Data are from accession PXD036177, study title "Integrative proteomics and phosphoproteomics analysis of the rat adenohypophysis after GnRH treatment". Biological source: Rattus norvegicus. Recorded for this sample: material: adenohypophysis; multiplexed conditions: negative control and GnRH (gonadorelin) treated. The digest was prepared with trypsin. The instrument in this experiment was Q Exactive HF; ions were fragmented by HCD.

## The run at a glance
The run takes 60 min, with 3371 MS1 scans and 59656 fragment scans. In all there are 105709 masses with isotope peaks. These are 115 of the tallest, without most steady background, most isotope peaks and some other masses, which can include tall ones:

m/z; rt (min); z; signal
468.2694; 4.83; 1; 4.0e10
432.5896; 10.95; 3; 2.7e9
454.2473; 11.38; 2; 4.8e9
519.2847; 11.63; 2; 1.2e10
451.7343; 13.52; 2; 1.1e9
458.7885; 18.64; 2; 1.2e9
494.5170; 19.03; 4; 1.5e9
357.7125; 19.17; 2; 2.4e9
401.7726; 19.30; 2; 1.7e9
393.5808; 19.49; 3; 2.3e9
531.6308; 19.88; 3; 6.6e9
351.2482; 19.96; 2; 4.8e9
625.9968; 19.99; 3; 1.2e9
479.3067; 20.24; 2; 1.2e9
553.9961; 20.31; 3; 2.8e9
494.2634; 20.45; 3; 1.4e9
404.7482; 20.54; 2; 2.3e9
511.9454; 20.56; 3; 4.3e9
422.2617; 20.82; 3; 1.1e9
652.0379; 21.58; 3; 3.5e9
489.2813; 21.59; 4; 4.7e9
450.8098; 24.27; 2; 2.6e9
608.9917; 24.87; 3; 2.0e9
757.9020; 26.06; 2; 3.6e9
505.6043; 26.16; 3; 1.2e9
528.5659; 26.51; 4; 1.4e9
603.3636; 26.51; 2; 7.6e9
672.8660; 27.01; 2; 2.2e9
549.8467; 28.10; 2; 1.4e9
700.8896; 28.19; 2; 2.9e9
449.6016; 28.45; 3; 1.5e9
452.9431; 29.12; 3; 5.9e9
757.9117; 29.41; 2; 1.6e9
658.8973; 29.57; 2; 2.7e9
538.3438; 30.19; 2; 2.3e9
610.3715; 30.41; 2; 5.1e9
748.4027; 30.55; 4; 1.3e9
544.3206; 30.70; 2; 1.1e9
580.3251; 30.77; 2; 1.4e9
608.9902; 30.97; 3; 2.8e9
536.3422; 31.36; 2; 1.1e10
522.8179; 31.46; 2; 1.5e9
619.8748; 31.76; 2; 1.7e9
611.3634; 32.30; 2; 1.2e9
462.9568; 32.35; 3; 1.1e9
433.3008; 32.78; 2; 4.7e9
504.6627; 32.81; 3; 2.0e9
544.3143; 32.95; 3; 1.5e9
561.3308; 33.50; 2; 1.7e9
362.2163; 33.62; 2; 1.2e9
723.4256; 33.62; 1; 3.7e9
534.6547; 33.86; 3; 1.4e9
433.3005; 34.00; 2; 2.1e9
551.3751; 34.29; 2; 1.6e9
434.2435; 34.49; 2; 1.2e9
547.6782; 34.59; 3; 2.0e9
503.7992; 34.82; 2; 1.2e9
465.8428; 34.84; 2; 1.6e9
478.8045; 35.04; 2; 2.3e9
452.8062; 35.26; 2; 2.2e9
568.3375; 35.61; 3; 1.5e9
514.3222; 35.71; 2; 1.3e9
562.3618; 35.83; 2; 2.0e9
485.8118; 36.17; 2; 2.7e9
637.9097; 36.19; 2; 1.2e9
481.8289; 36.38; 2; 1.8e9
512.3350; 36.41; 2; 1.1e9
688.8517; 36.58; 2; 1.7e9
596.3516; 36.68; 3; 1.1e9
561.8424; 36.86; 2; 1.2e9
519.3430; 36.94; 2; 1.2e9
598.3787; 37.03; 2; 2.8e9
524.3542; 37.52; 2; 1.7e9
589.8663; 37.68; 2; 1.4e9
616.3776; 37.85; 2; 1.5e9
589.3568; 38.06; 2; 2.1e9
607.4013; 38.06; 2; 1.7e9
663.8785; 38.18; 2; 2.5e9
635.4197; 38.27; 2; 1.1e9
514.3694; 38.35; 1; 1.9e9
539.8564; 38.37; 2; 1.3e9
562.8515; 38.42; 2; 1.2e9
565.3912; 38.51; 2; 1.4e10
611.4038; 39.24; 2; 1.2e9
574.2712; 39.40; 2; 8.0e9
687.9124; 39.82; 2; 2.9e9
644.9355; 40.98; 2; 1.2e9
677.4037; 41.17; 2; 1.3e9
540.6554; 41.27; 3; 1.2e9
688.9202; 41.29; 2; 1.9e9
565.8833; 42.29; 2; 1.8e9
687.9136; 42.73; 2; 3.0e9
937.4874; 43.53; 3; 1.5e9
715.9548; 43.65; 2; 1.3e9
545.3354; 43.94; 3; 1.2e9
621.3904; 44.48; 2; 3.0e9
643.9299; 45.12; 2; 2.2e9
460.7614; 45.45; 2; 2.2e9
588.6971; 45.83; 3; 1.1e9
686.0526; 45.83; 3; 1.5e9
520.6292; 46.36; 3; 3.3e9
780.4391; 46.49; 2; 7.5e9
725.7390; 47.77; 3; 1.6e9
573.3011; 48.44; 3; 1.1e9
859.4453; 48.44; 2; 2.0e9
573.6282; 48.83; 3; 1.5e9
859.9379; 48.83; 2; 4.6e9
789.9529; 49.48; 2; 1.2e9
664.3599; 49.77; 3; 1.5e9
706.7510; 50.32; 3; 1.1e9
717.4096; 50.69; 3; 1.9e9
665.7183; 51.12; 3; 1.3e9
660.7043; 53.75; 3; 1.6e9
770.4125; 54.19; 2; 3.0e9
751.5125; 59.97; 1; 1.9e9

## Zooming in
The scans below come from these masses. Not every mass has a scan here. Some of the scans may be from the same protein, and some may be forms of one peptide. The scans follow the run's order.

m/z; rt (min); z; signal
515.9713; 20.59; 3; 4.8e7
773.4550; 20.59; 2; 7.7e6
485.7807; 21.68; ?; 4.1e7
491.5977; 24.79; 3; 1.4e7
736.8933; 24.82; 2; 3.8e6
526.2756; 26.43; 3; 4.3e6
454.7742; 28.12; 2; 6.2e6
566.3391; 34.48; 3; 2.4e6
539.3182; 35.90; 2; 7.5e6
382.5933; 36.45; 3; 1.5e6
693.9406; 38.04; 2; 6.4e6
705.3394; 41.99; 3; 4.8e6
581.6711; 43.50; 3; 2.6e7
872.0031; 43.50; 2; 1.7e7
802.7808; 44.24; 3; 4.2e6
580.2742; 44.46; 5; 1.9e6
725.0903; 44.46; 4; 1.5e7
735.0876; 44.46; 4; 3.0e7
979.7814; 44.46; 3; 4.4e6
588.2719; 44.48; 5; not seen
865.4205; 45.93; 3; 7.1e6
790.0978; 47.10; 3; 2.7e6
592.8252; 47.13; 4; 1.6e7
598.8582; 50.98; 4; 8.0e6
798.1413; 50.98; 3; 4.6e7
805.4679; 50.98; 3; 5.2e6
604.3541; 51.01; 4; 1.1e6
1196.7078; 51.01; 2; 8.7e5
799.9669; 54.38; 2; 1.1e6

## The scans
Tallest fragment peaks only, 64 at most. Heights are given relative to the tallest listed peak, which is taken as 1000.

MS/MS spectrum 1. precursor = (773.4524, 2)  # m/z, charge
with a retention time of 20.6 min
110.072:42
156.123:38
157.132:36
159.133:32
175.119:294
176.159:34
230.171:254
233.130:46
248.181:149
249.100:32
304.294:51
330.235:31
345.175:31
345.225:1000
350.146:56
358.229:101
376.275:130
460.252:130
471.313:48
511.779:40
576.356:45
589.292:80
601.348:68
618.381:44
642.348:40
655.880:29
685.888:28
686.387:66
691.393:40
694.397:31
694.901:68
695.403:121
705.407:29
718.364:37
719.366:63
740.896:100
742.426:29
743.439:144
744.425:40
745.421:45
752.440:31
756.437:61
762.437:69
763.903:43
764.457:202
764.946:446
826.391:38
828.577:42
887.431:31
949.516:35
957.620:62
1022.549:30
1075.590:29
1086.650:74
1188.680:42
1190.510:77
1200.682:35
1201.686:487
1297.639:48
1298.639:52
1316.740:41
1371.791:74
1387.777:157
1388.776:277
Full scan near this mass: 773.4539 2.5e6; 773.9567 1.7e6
Peaks accounted for:
175.119: y1
345.225: y3
460.252: y4
589.292: y5
1075.590: y7
1188.680: y8
358.229: b1
471.313: b2
828.577: b3
957.620: b4
1086.650: b5
1201.686: b6
601.348: b6(2+)
1371.791: b8
330.235: a1
764.457: p-18(2+)
764.946: p-17(2+)
230.171: tag ion
Match: (tmt)-QLK(tmt)EEDGLR, probability 99%

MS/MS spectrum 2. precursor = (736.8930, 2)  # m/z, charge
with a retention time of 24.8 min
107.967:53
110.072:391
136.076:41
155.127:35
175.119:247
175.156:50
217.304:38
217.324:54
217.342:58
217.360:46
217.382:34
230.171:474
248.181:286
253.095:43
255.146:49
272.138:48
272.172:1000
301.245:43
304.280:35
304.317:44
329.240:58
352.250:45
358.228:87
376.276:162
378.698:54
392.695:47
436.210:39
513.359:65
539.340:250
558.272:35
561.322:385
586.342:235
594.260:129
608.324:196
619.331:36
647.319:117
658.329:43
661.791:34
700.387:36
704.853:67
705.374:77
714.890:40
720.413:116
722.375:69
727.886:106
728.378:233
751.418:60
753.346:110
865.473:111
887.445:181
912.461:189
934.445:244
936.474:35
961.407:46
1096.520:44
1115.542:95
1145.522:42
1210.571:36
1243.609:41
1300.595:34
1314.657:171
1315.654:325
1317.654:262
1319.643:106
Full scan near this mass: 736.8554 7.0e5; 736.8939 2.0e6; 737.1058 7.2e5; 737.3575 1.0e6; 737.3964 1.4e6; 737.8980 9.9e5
Peaks accounted for:
376.276: y1
539.340: y2
751.418: y4
865.473: y5
1115.542: y7
358.228: b1
608.324: b3
722.375: b4
934.445: b6
727.886: p-18(2+)
728.378: p-17(2+)
136.076: immonium Y
230.171: tag ion
Match: (tmt)-QIDNPDYK(tmt) with a sodium ion in place of a proton (+21.982 Da); the site is not settled, probability 90%

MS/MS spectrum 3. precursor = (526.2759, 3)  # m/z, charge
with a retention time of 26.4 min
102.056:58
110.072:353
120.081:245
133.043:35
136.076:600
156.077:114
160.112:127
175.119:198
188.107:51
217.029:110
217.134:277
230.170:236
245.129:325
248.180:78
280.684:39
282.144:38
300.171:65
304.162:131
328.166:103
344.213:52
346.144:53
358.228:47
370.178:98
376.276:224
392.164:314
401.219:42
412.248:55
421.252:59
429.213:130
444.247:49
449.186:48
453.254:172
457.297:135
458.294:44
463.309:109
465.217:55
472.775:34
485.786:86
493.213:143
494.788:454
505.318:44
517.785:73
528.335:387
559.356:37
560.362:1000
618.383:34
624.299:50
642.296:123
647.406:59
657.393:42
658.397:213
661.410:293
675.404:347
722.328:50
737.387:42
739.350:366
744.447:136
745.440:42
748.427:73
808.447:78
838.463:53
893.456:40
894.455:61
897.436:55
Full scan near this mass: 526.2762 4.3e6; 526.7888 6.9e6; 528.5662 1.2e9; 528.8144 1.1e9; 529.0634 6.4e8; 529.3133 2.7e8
Peaks accounted for:
175.119: y1
304.162: y2
642.296: y5
739.350: y6
370.178: y6(2+)
344.213: b1
457.297: b2
528.335: b3
675.404: b4
838.463: b5
722.328: y6-17
657.393: b4-18
647.406: a4
102.056: immonium E
110.072: immonium H
120.081: immonium F
136.076: immonium Y
230.170: tag ion
Match: (tmt)-NIAFYPSNHER, probability 99%

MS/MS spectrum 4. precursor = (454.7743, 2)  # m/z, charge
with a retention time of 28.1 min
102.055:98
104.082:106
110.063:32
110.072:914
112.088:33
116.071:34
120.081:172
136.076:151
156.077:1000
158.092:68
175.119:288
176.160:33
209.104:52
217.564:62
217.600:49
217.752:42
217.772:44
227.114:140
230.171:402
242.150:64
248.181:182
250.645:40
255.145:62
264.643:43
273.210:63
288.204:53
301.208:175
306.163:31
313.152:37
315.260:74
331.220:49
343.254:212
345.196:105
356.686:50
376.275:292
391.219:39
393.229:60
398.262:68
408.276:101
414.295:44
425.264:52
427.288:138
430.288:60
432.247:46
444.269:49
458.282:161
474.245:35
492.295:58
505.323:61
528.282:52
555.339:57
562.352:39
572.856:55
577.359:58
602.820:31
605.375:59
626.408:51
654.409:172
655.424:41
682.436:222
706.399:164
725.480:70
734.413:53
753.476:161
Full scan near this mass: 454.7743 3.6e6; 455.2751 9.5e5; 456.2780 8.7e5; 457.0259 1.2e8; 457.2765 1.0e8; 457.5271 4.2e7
Peaks accounted for: no ion series assigned
Match: none found

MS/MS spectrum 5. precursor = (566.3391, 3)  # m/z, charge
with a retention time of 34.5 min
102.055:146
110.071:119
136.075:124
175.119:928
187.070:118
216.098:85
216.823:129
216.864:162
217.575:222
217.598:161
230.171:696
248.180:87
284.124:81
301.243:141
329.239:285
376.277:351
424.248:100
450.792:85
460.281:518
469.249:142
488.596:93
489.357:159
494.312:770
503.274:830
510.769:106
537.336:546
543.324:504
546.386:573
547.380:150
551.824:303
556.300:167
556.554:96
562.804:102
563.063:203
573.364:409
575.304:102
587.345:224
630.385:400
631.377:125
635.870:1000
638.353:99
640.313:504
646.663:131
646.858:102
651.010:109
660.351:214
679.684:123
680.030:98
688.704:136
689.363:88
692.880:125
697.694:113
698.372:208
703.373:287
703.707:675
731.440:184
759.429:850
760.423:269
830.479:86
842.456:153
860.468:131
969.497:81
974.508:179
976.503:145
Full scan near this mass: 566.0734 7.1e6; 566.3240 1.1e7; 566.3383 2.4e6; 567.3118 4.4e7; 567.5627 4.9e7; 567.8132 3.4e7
Peaks accounted for:
376.277: y1
489.357: y2
546.386: y3
424.248: b2
537.336: b3
469.249: b7(2+)
510.769: b8-18(2+)
110.071: immonium H
230.171: tag ion
Match: (tmt)-HGLPSTDTLGLK(tmt), probability 90%

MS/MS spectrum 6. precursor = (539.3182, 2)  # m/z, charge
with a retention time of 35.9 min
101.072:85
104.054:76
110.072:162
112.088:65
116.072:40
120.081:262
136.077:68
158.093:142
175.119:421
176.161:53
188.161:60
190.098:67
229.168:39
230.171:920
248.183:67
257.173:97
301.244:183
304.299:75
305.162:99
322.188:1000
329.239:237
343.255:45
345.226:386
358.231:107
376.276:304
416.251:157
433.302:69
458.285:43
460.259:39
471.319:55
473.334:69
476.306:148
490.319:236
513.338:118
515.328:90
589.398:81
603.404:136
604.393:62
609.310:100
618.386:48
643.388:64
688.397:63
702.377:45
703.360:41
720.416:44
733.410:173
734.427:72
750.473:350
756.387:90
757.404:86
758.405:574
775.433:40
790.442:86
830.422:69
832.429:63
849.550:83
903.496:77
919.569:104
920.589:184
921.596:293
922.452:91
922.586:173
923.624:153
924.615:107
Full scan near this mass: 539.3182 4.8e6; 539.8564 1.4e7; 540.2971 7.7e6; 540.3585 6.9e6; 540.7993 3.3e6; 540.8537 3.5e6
Peaks accounted for:
175.119: y1
345.226: y3
460.259: y4
720.416: y6
358.231: b1
471.319: b2
618.386: b3
733.410: b4
790.442: b5
903.496: b6
158.093: y1-17
101.072: immonium Q
112.088: immonium R-17
120.081: immonium F
230.171: tag ion
Match: (tmt)-QLFN(deam)GLR, probability 99%

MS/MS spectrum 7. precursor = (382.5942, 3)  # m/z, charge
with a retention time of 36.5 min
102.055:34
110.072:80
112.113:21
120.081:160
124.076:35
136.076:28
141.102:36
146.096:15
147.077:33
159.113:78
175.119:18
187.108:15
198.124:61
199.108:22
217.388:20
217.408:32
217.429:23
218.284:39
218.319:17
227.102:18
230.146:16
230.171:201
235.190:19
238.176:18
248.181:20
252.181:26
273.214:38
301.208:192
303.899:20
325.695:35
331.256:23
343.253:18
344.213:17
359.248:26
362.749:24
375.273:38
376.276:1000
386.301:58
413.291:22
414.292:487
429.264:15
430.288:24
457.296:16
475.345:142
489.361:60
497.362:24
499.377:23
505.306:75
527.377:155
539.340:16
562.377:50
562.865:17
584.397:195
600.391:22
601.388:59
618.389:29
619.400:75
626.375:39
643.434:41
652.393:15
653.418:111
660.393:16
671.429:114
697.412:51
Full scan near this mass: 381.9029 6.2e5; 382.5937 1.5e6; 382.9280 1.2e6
Peaks accounted for:
376.276: y1
475.345: y2
238.176: y2(2+)
562.377: y3
619.400: y4
301.208: b1
414.292: b2
527.377: b3
584.397: b4
671.429: b5
359.248: y1-17
601.388: y4-18
653.418: b5-18
273.214: a1
386.301: a2
499.377: a3
643.434: a5
159.113: internal SV-28
187.108: internal SV
230.171: tag ion
Match: (tmt)-ALLGSVK(tmt), probability 99%

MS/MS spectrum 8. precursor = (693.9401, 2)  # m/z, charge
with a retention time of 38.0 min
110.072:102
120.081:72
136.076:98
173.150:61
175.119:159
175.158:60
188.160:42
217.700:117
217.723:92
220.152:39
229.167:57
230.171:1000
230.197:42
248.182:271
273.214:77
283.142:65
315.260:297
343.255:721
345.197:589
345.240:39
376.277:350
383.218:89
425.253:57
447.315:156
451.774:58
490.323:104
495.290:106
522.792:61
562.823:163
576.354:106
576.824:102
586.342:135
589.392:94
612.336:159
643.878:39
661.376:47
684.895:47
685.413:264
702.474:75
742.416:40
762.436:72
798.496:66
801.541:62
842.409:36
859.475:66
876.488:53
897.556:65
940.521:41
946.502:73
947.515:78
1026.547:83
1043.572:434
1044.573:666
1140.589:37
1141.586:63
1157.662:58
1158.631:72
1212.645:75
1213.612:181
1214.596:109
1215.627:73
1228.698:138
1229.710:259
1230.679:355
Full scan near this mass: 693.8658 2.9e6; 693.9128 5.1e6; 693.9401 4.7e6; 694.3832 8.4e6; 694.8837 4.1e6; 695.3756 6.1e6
Peaks accounted for:
376.277: y1
490.323: y2
589.392: y3
702.474: y4
801.541: y5
343.255: b1
586.342: b3
685.413: b4
798.496: b5
897.556: b6
315.260: a1
230.171: tag ion
Match: (tmt)-LNEVIVNK(tmt), probability 99%
Likely also present: (tmt)-LPANWEAK(tmt), charge 2, m/z 693.91; its peaks: y2 447.315, y3 576.354, y4 762.436, y6 947.515, y7 1044.573

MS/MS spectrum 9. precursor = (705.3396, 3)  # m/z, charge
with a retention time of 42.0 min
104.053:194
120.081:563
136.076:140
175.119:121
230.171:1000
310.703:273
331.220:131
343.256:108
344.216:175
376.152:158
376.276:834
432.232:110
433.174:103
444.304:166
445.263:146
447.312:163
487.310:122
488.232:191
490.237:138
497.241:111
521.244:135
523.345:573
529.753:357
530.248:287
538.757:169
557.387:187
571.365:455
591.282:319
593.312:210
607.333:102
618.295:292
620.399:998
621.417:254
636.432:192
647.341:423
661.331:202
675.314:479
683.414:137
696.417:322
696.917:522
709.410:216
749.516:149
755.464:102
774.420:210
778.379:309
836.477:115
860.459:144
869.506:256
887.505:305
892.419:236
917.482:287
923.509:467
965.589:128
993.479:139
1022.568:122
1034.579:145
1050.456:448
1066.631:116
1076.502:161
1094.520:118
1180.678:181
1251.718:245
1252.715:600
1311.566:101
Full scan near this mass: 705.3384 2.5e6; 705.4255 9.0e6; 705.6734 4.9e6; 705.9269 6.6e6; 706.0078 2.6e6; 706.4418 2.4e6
Peaks accounted for:
175.119: y1
490.237: y4
591.282: y5
860.459: y8
917.482: y9
432.232: b2
618.295: b4
675.314: b5
1050.456: b8
1311.566: b11
120.081: immonium F
136.076: immonium Y
230.171: tag ion
Match: (tmt)-SDGEGPYDFGGVLTNSNR, probability 99%
Likely also present: (tmt)-GISC(cam)MNTTVSESPFK(tmt), charge 3, m/z 706.03; its peaks: y1 376.276, b3 487.310, y2 523.345, y3 620.399, b4 647.341, b5 778.379, y5 836.477, b6 892.419, y6 923.509, y7 1022.568, b8 1094.520

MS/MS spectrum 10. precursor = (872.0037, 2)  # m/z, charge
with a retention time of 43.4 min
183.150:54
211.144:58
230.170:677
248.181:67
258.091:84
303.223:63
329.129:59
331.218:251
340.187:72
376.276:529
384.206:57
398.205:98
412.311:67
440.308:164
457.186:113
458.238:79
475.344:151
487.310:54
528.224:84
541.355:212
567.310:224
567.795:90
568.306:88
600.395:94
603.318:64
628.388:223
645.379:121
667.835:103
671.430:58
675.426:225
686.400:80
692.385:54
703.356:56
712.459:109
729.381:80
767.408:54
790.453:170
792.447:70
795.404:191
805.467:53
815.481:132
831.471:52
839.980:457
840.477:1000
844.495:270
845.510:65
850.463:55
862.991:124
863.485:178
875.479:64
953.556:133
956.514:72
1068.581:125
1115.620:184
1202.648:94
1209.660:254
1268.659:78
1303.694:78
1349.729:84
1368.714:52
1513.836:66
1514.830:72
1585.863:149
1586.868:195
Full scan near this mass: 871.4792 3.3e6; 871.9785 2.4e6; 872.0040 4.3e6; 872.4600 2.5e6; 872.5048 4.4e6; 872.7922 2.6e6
Peaks accounted for:
376.276: y1
475.344: y2
675.426: y4
790.453: y5
1115.620: y8
1202.648: y9
1303.694: y10
440.308: b2
541.355: b3
628.388: b4
953.556: b7
1068.581: b8
1268.659: b10
412.311: a2
600.395: a4
862.991: p-18(2+)
863.485: p-17(2+)
230.170: tag ion
Match: (tmt)-PLTSPLDDAEVK(tmt), probability 99%

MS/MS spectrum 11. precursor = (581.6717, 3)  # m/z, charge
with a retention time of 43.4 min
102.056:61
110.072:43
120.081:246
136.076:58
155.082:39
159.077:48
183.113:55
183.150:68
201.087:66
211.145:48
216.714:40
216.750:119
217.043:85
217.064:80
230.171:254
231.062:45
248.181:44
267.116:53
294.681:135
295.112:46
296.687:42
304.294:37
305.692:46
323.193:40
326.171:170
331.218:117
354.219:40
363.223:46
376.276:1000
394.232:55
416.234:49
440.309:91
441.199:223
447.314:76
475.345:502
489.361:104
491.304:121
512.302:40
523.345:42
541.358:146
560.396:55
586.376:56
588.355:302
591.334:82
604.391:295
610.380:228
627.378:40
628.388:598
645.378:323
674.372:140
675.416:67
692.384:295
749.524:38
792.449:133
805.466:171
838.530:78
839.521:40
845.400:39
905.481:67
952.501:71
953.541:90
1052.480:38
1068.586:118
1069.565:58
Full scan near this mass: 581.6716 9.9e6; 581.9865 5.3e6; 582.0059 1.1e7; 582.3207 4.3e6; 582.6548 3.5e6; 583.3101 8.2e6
Same neutral mass as scan 10, at another charge and at about the same time. The peaks in common include scan 10's b2, b3, b4, b7, b8, y1, y2 and y4.
Peaks accounted for:
376.276: y1
475.345: y2
604.391: y3
675.416: y4
905.481: y6
440.309: b2
541.358: b3
628.388: b4
838.530: b6
953.541: b7
1068.586: b8
586.376: y3-18
523.345: b3-18
610.380: b4-18
183.150: internal PL-28
201.087: internal AE
211.145: internal PL
231.062: internal DD
326.171: internal PLD
441.199: internal PLDD
102.056: immonium E
230.171: tag ion
Match: (tmt)-PLTSPLDDAEVK(tmt), probability 99%

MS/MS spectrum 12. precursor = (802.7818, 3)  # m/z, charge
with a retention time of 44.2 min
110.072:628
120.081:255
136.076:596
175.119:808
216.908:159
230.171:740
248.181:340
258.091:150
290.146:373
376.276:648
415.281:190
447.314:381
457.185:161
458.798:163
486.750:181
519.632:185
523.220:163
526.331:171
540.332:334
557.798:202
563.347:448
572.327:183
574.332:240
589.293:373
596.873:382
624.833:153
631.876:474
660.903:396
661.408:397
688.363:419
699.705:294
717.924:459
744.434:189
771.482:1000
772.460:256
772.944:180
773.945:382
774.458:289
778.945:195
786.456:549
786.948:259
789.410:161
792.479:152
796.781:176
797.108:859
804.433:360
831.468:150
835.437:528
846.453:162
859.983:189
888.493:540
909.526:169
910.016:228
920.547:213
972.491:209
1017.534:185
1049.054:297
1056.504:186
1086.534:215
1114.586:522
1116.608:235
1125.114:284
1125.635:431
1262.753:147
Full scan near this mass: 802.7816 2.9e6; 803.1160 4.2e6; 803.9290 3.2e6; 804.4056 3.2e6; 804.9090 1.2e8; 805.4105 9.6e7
Peaks accounted for:
175.119: y1
290.146: y2
589.293: y5
688.363: y6
835.437: y7
972.491: y8
486.750: y8(2+)
1086.534: y9
415.281: b3(2+)
458.798: b4(2+)
540.332: b5(2+)
596.873: b6(2+)
660.903: b7(2+)
717.924: b8(2+)
786.456: b9(2+)
859.983: b10(2+)
909.526: b11(2+)
1116.608: b15(2+)
796.781: p-18(3+)
797.108: p-17(3+)
110.072: immonium H
120.081: immonium F
136.076: immonium Y
230.171: tag ion
661.408: b7(2+) iso1
Match: (tmt)-K(tmt)LESYLQNHFVGLEDR, probability 99%

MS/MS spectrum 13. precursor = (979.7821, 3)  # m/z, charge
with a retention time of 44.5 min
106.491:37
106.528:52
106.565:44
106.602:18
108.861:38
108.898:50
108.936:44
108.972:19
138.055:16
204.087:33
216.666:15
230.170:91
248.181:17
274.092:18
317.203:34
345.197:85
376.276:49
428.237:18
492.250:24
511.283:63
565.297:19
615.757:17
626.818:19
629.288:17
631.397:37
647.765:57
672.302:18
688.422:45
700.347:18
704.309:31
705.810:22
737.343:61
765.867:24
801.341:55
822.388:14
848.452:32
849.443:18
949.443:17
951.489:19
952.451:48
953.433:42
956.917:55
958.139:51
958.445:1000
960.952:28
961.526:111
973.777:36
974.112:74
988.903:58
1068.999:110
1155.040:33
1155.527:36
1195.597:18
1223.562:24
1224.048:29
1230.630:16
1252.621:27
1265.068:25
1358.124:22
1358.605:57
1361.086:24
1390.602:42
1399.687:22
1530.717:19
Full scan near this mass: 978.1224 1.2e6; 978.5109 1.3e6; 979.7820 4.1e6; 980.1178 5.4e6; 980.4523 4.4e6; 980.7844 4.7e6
Peaks accounted for:
376.276: y1
631.397: y4
688.422: y5
848.452: y6
961.526: y7
1195.597: y9
1252.621: y10
626.818: y10(2+)
1399.687: y11
700.347: y11(2+)
1530.717: y12
765.867: y12(2+)
1068.999: y17(2+)
1223.562: y20(2+)
345.197: b1
629.288: b3
801.341: b5
647.765: b9(2+)
704.309: b10(2+)
988.903: b15(2+)
952.451: y15-17(2+)
428.237: b2-64
565.297: b3-64
737.343: b5-64
317.203: a1
958.445: p-64(3+)
973.777: p-18(3+)
974.112: p-17(3+)
230.170: tag ion
Match: (tmt)-DM(ox)HGDSEYNIMFGPDIC(cam)GPGTK(tmt) + a sodium ion in place of a proton (+21.982 Da) (site open), probability 85% or another sequence or form, probability 15%

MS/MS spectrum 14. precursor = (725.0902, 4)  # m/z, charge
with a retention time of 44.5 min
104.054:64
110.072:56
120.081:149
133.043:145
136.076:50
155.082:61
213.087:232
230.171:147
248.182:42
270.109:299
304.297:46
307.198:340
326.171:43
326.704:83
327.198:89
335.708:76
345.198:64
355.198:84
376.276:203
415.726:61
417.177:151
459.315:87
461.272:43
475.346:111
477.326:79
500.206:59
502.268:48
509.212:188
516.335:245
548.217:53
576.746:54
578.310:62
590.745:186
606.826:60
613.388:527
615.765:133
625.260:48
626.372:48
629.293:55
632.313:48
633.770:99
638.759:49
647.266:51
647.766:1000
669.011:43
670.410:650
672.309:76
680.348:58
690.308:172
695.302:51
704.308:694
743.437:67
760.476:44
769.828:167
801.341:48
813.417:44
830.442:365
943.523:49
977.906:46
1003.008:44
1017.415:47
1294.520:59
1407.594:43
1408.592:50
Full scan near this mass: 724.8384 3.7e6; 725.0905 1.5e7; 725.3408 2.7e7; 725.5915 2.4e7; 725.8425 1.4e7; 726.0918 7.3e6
Against scan 13, this peptide measures about 39.99 Da lighter. The peaks in common include scan 13's b1, b3, b5, b9(2+), b10(2+) and y1. Moved by the same mass, divided by the ion's charge: that scan's y11(2+) to 680.348.
Peaks accounted for:
376.276: y1
459.315: y2
516.335: y3
613.388: y4
307.198: y4(2+)
670.410: y5
335.708: y5(2+)
830.442: y6
415.726: y6(2+)
943.523: y7
578.310: y9(2+)
680.348: y11(2+)
345.198: b1
629.293: b3
801.341: b5
1017.415: b7
509.212: b7(2+)
590.745: b8(2+)
1294.520: b9
647.766: b9(2+)
704.308: b10(2+)
769.828: b11(2+)
977.906: b15(2+)
326.704: y5-18(2+)
327.198: y5-17(2+)
813.417: y6-17
500.206: b7-18(2+)
638.759: b9-18(2+)
695.302: b10-18(2+)
155.082: internal GP
213.087: internal PD
270.109: internal GPD
326.171: internal PDI
417.177: internal FGPD
104.054: immonium M
110.072: immonium H
120.081: immonium F
133.043: immonium C(cam)
136.076: immonium Y
230.171: tag ion
Match: (tmt)-DM(ox)HGDSEYNIMFGPDIC(cam)GPGT(-h2o)K(tmt), probability 85% or another sequence or form, probability 15%

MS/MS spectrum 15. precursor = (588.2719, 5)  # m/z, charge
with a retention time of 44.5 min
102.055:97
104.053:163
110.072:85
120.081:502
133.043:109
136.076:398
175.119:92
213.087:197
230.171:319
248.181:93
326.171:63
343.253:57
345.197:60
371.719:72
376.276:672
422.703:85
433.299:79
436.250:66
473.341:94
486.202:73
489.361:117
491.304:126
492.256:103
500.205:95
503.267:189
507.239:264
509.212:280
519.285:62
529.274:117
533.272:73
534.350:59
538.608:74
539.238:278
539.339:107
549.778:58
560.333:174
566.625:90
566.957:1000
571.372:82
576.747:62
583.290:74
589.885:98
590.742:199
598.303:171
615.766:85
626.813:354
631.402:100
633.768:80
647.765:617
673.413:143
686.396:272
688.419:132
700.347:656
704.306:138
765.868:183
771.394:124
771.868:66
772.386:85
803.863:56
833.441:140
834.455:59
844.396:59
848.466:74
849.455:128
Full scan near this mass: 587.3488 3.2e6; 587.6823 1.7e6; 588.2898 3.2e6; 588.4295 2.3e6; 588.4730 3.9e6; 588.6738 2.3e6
The same neutral mass as scan 13, in a different charge state and at about the same time. Recurring here: scan 13's b9(2+), b10(2+), y1, y4, y5, y10(2+), y11(2+) and y12(2+).
Peaks accounted for:
376.276: y1
534.350: y3
631.402: y4
688.419: y5
549.778: y8(2+)
598.303: y9(2+)
626.813: y10(2+)
700.347: y11(2+)
765.868: y12(2+)
345.197: b1
509.212: b7(2+)
590.742: b8(2+)
647.765: b9(2+)
704.306: b10(2+)
500.205: b7-18(2+)
102.055: immonium E
104.053: immonium M
110.072: immonium H
120.081: immonium F
133.043: immonium C(cam)
136.076: immonium Y
230.171: tag ion
Match: (tmt)-DM(ox)HGDSEYNIMFGPDIC(cam)GPGTK(tmt) with a sodium ion in place of a proton (+21.982 Da); the site is not settled, probability 85% or another sequence or form, probability 15%

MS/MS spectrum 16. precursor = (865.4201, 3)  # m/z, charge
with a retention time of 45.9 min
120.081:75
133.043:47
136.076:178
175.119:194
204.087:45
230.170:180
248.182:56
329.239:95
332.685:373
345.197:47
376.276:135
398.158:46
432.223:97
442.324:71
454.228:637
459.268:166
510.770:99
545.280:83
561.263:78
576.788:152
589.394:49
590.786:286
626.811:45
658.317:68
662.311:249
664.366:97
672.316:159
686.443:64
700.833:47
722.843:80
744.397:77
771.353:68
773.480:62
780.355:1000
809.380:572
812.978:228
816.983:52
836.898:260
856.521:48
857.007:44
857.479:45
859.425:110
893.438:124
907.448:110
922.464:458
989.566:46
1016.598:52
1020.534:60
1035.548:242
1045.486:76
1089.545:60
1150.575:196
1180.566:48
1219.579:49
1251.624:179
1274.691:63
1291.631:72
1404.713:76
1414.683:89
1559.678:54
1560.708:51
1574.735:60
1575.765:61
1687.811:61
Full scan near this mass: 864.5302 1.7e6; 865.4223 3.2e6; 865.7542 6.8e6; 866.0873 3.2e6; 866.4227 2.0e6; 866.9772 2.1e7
Peaks accounted for:
175.119: y1
432.223: y3
561.263: y4
662.311: y5
809.380: y6
922.464: y7
1035.548: y8
1150.575: y9
1251.624: y10
1414.683: y11
1687.811: y13
664.366: b3
332.685: b3(2+)
907.448: b5
454.228: b5(2+)
1020.534: b6
510.770: b6(2+)
1180.566: b7
590.786: b7(2+)
672.316: b8(2+)
722.843: b9(2+)
780.355: b10(2+)
836.898: b11(2+)
893.438: b12(2+)
771.353: b10-18(2+)
120.081: immonium F
133.043: immonium C(cam)
136.076: immonium Y
230.170: tag ion
Match: (tmt)-RYDQDLC(cam)YTDILFTEQER, probability 99%

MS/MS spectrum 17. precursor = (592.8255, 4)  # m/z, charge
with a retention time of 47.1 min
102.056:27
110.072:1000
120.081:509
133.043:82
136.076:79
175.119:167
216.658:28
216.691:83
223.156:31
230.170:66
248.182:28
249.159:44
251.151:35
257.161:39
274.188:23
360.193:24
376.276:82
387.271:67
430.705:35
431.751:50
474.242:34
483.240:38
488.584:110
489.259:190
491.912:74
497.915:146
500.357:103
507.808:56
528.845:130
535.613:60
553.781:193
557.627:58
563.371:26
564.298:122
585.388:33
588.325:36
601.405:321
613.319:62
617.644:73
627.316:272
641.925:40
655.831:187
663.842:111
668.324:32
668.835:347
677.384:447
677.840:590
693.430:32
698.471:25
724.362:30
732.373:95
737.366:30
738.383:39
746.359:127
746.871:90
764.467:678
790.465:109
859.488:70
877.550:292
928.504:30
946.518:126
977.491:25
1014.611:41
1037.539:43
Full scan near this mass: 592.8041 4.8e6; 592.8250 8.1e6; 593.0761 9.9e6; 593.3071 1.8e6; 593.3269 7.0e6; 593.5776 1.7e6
Peaks accounted for:
175.119: y1
274.188: y2
387.271: y3
500.357: y4
601.405: y5
764.467: y6
877.550: y7
1014.611: y8
507.808: y8(2+)
431.751: b3(2+)
489.259: b4(2+)
553.781: b5(2+)
627.316: b6(2+)
677.840: b7(2+)
497.915: b8(3+)
535.613: b9(3+)
257.161: y2-17
668.835: b7-18(2+)
737.366: b8-18(2+)
588.325: p-18(4+)
223.156: internal HL-28
251.151: internal HL
102.056: immonium E
110.072: immonium H
120.081: immonium F
133.043: immonium C(cam)
136.076: immonium Y
230.170: tag ion
Match: (tmt)-C(cam)K(tmt)DDEFTHLYTLIVR, probability 99%

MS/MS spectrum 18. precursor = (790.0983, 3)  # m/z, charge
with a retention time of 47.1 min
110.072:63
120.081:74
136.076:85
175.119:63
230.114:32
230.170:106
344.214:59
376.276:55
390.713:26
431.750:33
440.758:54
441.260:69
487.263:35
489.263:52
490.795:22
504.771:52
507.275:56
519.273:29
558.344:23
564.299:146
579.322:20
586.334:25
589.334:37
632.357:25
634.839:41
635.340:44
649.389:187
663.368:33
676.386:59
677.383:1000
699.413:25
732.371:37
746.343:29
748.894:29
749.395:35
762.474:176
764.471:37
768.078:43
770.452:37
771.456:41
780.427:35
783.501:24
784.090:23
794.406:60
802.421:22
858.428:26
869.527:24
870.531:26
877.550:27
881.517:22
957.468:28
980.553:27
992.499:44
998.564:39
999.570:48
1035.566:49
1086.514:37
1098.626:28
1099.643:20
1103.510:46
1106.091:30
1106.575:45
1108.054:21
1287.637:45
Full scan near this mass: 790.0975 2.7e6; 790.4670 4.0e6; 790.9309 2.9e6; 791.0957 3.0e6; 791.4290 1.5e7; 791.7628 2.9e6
Same neutral mass as scan 17, at another charge and at about the same time. Shared peaks include that scan's b3(2+), b4(2+), y1, y6 and y7.
Peaks accounted for:
175.119: y1
764.471: y6
877.550: y7
558.344: y9(2+)
431.750: b3(2+)
489.263: b4(2+)
1106.575: b5
1098.626: y9-17
802.421: y13-18(2+)
794.406: b9-17(2+)
784.090: p-18(3+)
110.072: immonium H
120.081: immonium F
136.076: immonium Y
230.170: tag ion
Match: (tmt)-C(cam)K(tmt)DDEFTHLYTLIVR, probability 75% or another sequence or form, probability 25%

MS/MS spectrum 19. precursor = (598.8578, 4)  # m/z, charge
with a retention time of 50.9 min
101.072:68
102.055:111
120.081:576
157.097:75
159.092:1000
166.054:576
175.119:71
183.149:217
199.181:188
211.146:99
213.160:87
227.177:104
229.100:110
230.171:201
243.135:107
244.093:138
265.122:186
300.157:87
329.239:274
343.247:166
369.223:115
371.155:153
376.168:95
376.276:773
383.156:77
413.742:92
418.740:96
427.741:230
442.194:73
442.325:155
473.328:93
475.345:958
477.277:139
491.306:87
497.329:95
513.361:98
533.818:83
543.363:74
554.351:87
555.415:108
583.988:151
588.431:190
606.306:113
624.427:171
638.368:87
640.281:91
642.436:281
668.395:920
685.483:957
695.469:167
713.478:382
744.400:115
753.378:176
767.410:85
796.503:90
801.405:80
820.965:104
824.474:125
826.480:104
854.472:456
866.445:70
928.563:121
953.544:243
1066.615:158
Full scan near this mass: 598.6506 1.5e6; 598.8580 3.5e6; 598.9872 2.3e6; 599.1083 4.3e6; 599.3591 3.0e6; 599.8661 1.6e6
Peaks accounted for:
376.276: y1
475.345: y2
588.431: y3
685.483: y4
343.247: y4(2+)
928.563: y6
329.239: b1
497.329: b3
554.351: b4
668.395: b5
854.472: b6
953.544: b7
826.480: a6
157.097: internal GV
183.149: internal PI-28
199.181: internal LI-28
211.146: internal PI
213.160: internal VL
227.177: internal LI
243.135: internal IE
244.093: internal DQ
300.157: internal IEG
101.072: immonium Q
102.055: immonium E
159.092: immonium W
230.171: tag ion
Match: (tmt)-VPAGNWVLIEGVDQPIVK(tmt), probability 99%
Likely also present: (tmt)-NDFFLEGPFMPPR, charge 3, m/z 599.31; its peaks: y1 175.119, y3 369.223, b3 606.306, b4 753.378, y7 801.405

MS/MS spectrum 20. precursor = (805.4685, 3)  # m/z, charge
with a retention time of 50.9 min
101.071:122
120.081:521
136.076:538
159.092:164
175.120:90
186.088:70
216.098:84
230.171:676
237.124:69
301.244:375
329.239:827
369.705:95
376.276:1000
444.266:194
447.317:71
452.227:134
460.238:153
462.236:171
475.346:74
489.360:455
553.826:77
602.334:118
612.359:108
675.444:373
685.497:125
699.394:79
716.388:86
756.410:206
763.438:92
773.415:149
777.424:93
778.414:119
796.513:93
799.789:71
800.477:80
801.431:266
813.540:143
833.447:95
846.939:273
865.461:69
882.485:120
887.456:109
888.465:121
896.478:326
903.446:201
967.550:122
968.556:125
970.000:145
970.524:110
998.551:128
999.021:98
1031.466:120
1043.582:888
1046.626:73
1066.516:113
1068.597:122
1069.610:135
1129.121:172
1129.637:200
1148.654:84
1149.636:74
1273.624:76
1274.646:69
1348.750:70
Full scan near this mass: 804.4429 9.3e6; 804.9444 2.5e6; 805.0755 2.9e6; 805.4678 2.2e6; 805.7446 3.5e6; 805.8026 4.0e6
Peaks accounted for:
376.276: y1
475.346: y2
813.540: y5
553.826: y8(2+)
1043.582: y17(2+)
329.239: b1
796.513: y5-17
301.244: a1
799.789: p-17(3+)
101.071: immonium Q
159.092: immonium W
230.171: tag ion
Match: (tmt)-VPAGNWVLIEGVDQPIVK(tmt) with a sodium ion in place of a proton (+21.982 Da) (unlocalised), probability 40% or another sequence or form, probability 60%

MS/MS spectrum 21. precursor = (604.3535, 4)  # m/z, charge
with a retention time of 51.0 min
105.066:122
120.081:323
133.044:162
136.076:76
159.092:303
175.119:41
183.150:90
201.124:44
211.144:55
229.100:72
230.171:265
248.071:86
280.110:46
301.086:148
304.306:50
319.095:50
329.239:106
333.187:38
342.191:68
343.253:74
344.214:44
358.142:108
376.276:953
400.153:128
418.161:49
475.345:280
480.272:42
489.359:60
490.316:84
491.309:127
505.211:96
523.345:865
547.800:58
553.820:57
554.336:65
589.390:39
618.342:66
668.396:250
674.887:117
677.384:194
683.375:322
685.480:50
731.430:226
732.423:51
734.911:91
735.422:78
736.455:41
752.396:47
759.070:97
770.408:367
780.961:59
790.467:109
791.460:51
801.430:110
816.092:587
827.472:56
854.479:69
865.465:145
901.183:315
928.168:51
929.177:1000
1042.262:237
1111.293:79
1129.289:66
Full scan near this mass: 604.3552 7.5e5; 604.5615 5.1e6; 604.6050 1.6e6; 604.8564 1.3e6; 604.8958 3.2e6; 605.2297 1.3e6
Compared with scan 19, this peptide measures about 21.98 Da heavier. The peaks in common include that scan's b1, b5, b6, y1, y2 and y4.
Peaks accounted for:
376.276: y1
475.345: y2
685.480: y4
553.820: y8(2+)
618.342: y9(2+)
674.887: y10(2+)
731.430: y11(2+)
780.961: y12(2+)
480.272: y15(4+)
329.239: b1
668.396: b5
854.479: b6
159.092: immonium W
230.171: tag ion
Match: (tmt)-VPAGNWVLIEGVDQPIVK(tmt) + a sodium ion in place of a proton (+21.982 Da) (site open), probability 90%

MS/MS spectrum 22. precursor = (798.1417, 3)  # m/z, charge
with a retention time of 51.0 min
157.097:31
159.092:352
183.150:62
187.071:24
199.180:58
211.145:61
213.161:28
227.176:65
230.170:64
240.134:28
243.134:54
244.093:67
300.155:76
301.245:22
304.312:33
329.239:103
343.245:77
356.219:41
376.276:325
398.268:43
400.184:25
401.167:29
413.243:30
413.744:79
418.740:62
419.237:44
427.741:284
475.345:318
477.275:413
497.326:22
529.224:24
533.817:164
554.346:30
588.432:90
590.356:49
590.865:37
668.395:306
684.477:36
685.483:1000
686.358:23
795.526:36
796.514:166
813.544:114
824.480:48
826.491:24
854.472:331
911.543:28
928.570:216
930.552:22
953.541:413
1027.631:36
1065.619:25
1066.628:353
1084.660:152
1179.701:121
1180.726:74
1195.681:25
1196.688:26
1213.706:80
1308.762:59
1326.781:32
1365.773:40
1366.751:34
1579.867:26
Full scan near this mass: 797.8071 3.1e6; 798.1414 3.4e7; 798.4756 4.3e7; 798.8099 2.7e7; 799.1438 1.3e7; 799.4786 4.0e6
Same neutral mass as scan 19, in a different charge state and at about the same time. Shared peaks include that scan's b6, b7, y1, y2, y3, y4, y4(2+) and y6.
Peaks accounted for:
376.276: y1
475.345: y2
588.432: y3
685.483: y4
343.245: y4(2+)
813.544: y5
928.570: y6
1027.631: y7
1084.660: y8
1213.706: y9
1326.781: y10
329.239: b1
497.326: b3
554.346: b4
668.395: b5
854.472: b6
953.541: b7
1066.628: b8
1179.701: b9
1308.762: b10
1365.773: b11
1579.867: b13
796.514: y5-17
911.543: y6-17
1195.681: y9-18
1196.688: y9-17
301.245: a1
157.097: internal GV
183.150: internal PI-28
187.071: internal EG
199.180: internal LI-28
211.145: internal PI
213.161: internal VL
227.176: internal LI
243.134: internal IE
244.093: internal DQ
300.155: internal IEG
356.219: internal LIE
400.184: internal GVDQ
401.167: internal EGVD
413.243: internal LIEG
159.092: immonium W
230.170: tag ion
Match: (tmt)-VPAGNWVLIEGVDQPIVK(tmt), probability 99%

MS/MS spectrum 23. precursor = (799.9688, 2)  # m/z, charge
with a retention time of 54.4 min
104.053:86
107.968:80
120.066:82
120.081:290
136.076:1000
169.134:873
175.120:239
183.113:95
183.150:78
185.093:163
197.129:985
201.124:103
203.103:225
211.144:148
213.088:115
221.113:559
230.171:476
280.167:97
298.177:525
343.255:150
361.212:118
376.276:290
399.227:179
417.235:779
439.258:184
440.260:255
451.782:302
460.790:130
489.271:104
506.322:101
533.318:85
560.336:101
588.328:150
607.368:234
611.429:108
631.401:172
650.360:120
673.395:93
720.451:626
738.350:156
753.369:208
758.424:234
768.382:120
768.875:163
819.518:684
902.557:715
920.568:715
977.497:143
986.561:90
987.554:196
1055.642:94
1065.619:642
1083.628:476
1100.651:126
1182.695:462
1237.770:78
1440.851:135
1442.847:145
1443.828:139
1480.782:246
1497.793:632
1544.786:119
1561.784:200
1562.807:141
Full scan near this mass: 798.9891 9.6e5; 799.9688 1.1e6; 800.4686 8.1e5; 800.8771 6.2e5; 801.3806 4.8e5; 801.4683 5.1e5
Peaks accounted for:
120.066: y1
221.113: y2
417.235: y4
343.255: b1
506.322: b2
607.368: b3
720.451: b4
819.518: b5
920.568: b6
1083.628: b7
1182.695: b8
203.103: y2-18
399.227: y4-18
902.557: b6-18
1065.619: b7-18
1055.642: a7
169.134: internal VP-28
183.113: internal VT-18
197.129: internal VP
201.124: internal VT
280.167: internal PVT-18
298.177: internal PVT
136.076: immonium Y
230.171: tag ion
Match: (tmt)-LYTLVTYVPVTT, probability 99%

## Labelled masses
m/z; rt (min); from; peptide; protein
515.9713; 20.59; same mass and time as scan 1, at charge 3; (tmt)-QLK(tmt)EEDGLR; Vapb
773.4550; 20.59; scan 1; (tmt)-QLK(tmt)EEDGLR; Vapb
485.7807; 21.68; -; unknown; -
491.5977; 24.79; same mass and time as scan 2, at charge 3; (tmt)-QIDNPDYK(tmt) with a sodium ion in place of a proton (+21.982 Da); the site is not settled; Calr
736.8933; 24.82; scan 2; (tmt)-QIDNPDYK(tmt) plus a sodium ion in place of a proton (+21.982 Da), site not determined; Calr
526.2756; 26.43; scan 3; (tmt)-NIAFYPSNHER; Slc12a4
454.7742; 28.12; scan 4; unknown; -
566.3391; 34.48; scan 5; (tmt)-HGLPSTDTLGLK(tmt); Slc12a4
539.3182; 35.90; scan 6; (tmt)-QLFN(deam)GLR; Scai
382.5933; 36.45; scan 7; (tmt)-ALLGSVK(tmt); Eftud2
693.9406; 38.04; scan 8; (tmt)-LNEVIVNK(tmt); a variant or close relative of Slc12a4
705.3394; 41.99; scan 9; (tmt)-SDGEGPYDFGGVLTNSNR; Scai
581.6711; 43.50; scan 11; (tmt)-PLTSPLDDAEVK(tmt); Vapb
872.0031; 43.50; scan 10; (tmt)-PLTSPLDDAEVK(tmt); Vapb
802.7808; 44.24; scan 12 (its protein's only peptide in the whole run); (tmt)-K(tmt)LESYLQNHFVGLEDR; Tent5a (rests on one peptide)
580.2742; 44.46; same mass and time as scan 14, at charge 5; (tmt)-DM(ox)HGDSEYNIMFGPDIC(cam)GPGT(-h2o)K(tmt); Calr
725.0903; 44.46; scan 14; (tmt)-DM(ox)HGDSEYNIMFGPDIC(cam)GPGT(-h2o)K(tmt); Calr
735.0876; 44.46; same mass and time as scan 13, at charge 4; (tmt)-DM(ox)HGDSEYNIMFGPDIC(cam)GPGTK(tmt) with a sodium ion in place of a proton (+21.982 Da) (unlocalised); Calr
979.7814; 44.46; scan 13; (tmt)-DM(ox)HGDSEYNIMFGPDIC(cam)GPGTK(tmt) with a sodium ion in place of a proton (+21.982 Da) (unlocalised); Calr
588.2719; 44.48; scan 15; (tmt)-DM(ox)HGDSEYNIMFGPDIC(cam)GPGTK(tmt) with a sodium ion in place of a proton (+21.982 Da) (unlocalised); Calr
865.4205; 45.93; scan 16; (tmt)-RYDQDLC(cam)YTDILFTEQER; Eftud2
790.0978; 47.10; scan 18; (tmt)-C(cam)K(tmt)DDEFTHLYTLIVR (uncertain); Calr, if the peptide is right
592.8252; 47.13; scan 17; (tmt)-C(cam)K(tmt)DDEFTHLYTLIVR; Calr
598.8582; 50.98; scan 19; (tmt)-VPAGNWVLIEGVDQPIVK(tmt); Eftud2
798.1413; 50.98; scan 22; (tmt)-VPAGNWVLIEGVDQPIVK(tmt); Eftud2
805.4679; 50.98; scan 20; (tmt)-VPAGNWVLIEGVDQPIVK(tmt) with a sodium ion in place of a proton (+21.982 Da) (unlocalised) (only a guess); Eftud2, if the peptide is right
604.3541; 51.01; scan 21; (tmt)-VPAGNWVLIEGVDQPIVK(tmt) with a sodium ion in place of a proton (+21.982 Da); the site is not settled; Eftud2
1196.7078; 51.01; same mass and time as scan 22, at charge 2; (tmt)-VPAGNWVLIEGVDQPIVK(tmt); Eftud2
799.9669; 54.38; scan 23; (tmt)-LYTLVTYVPVTT; Rpl31

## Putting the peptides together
- Scans 1, 10 and 11: 2 peptides of Vesicle-associated membrane protein-associated protein B (Vapb, Q9Z269). These scans cover residues 156-167 and 189-197 of its 243 residues.
- Scans 2, 13, 14, 15 and 17: 3 peptides of Calreticulin (Calr, P18418). These scans cover residues 121-142, 163-177 and 279-286 of its 416 residues. Scan 18 may belong here too.
- Scans 3, 5 and 8: 3 peptides of Solute carrier family 12 member 4 (Slc12a4, Q63632) or of its close relatives.
- Scans 6 and 9: 2 peptides of Protein SCAI (Scai, A0A8I6GB80). These scans cover residues 72-78 and 379-396 of its 607 residues.
- Scans 7, 16, 19, 21 and 22: 3 peptides of 116 kDa U5 small nuclear ribonucleoprotein component (Eftud2, F1LM66). These scans cover residues 157-174, 541-558 and 754-760 of its 969 residues. Scan 20 may belong here too.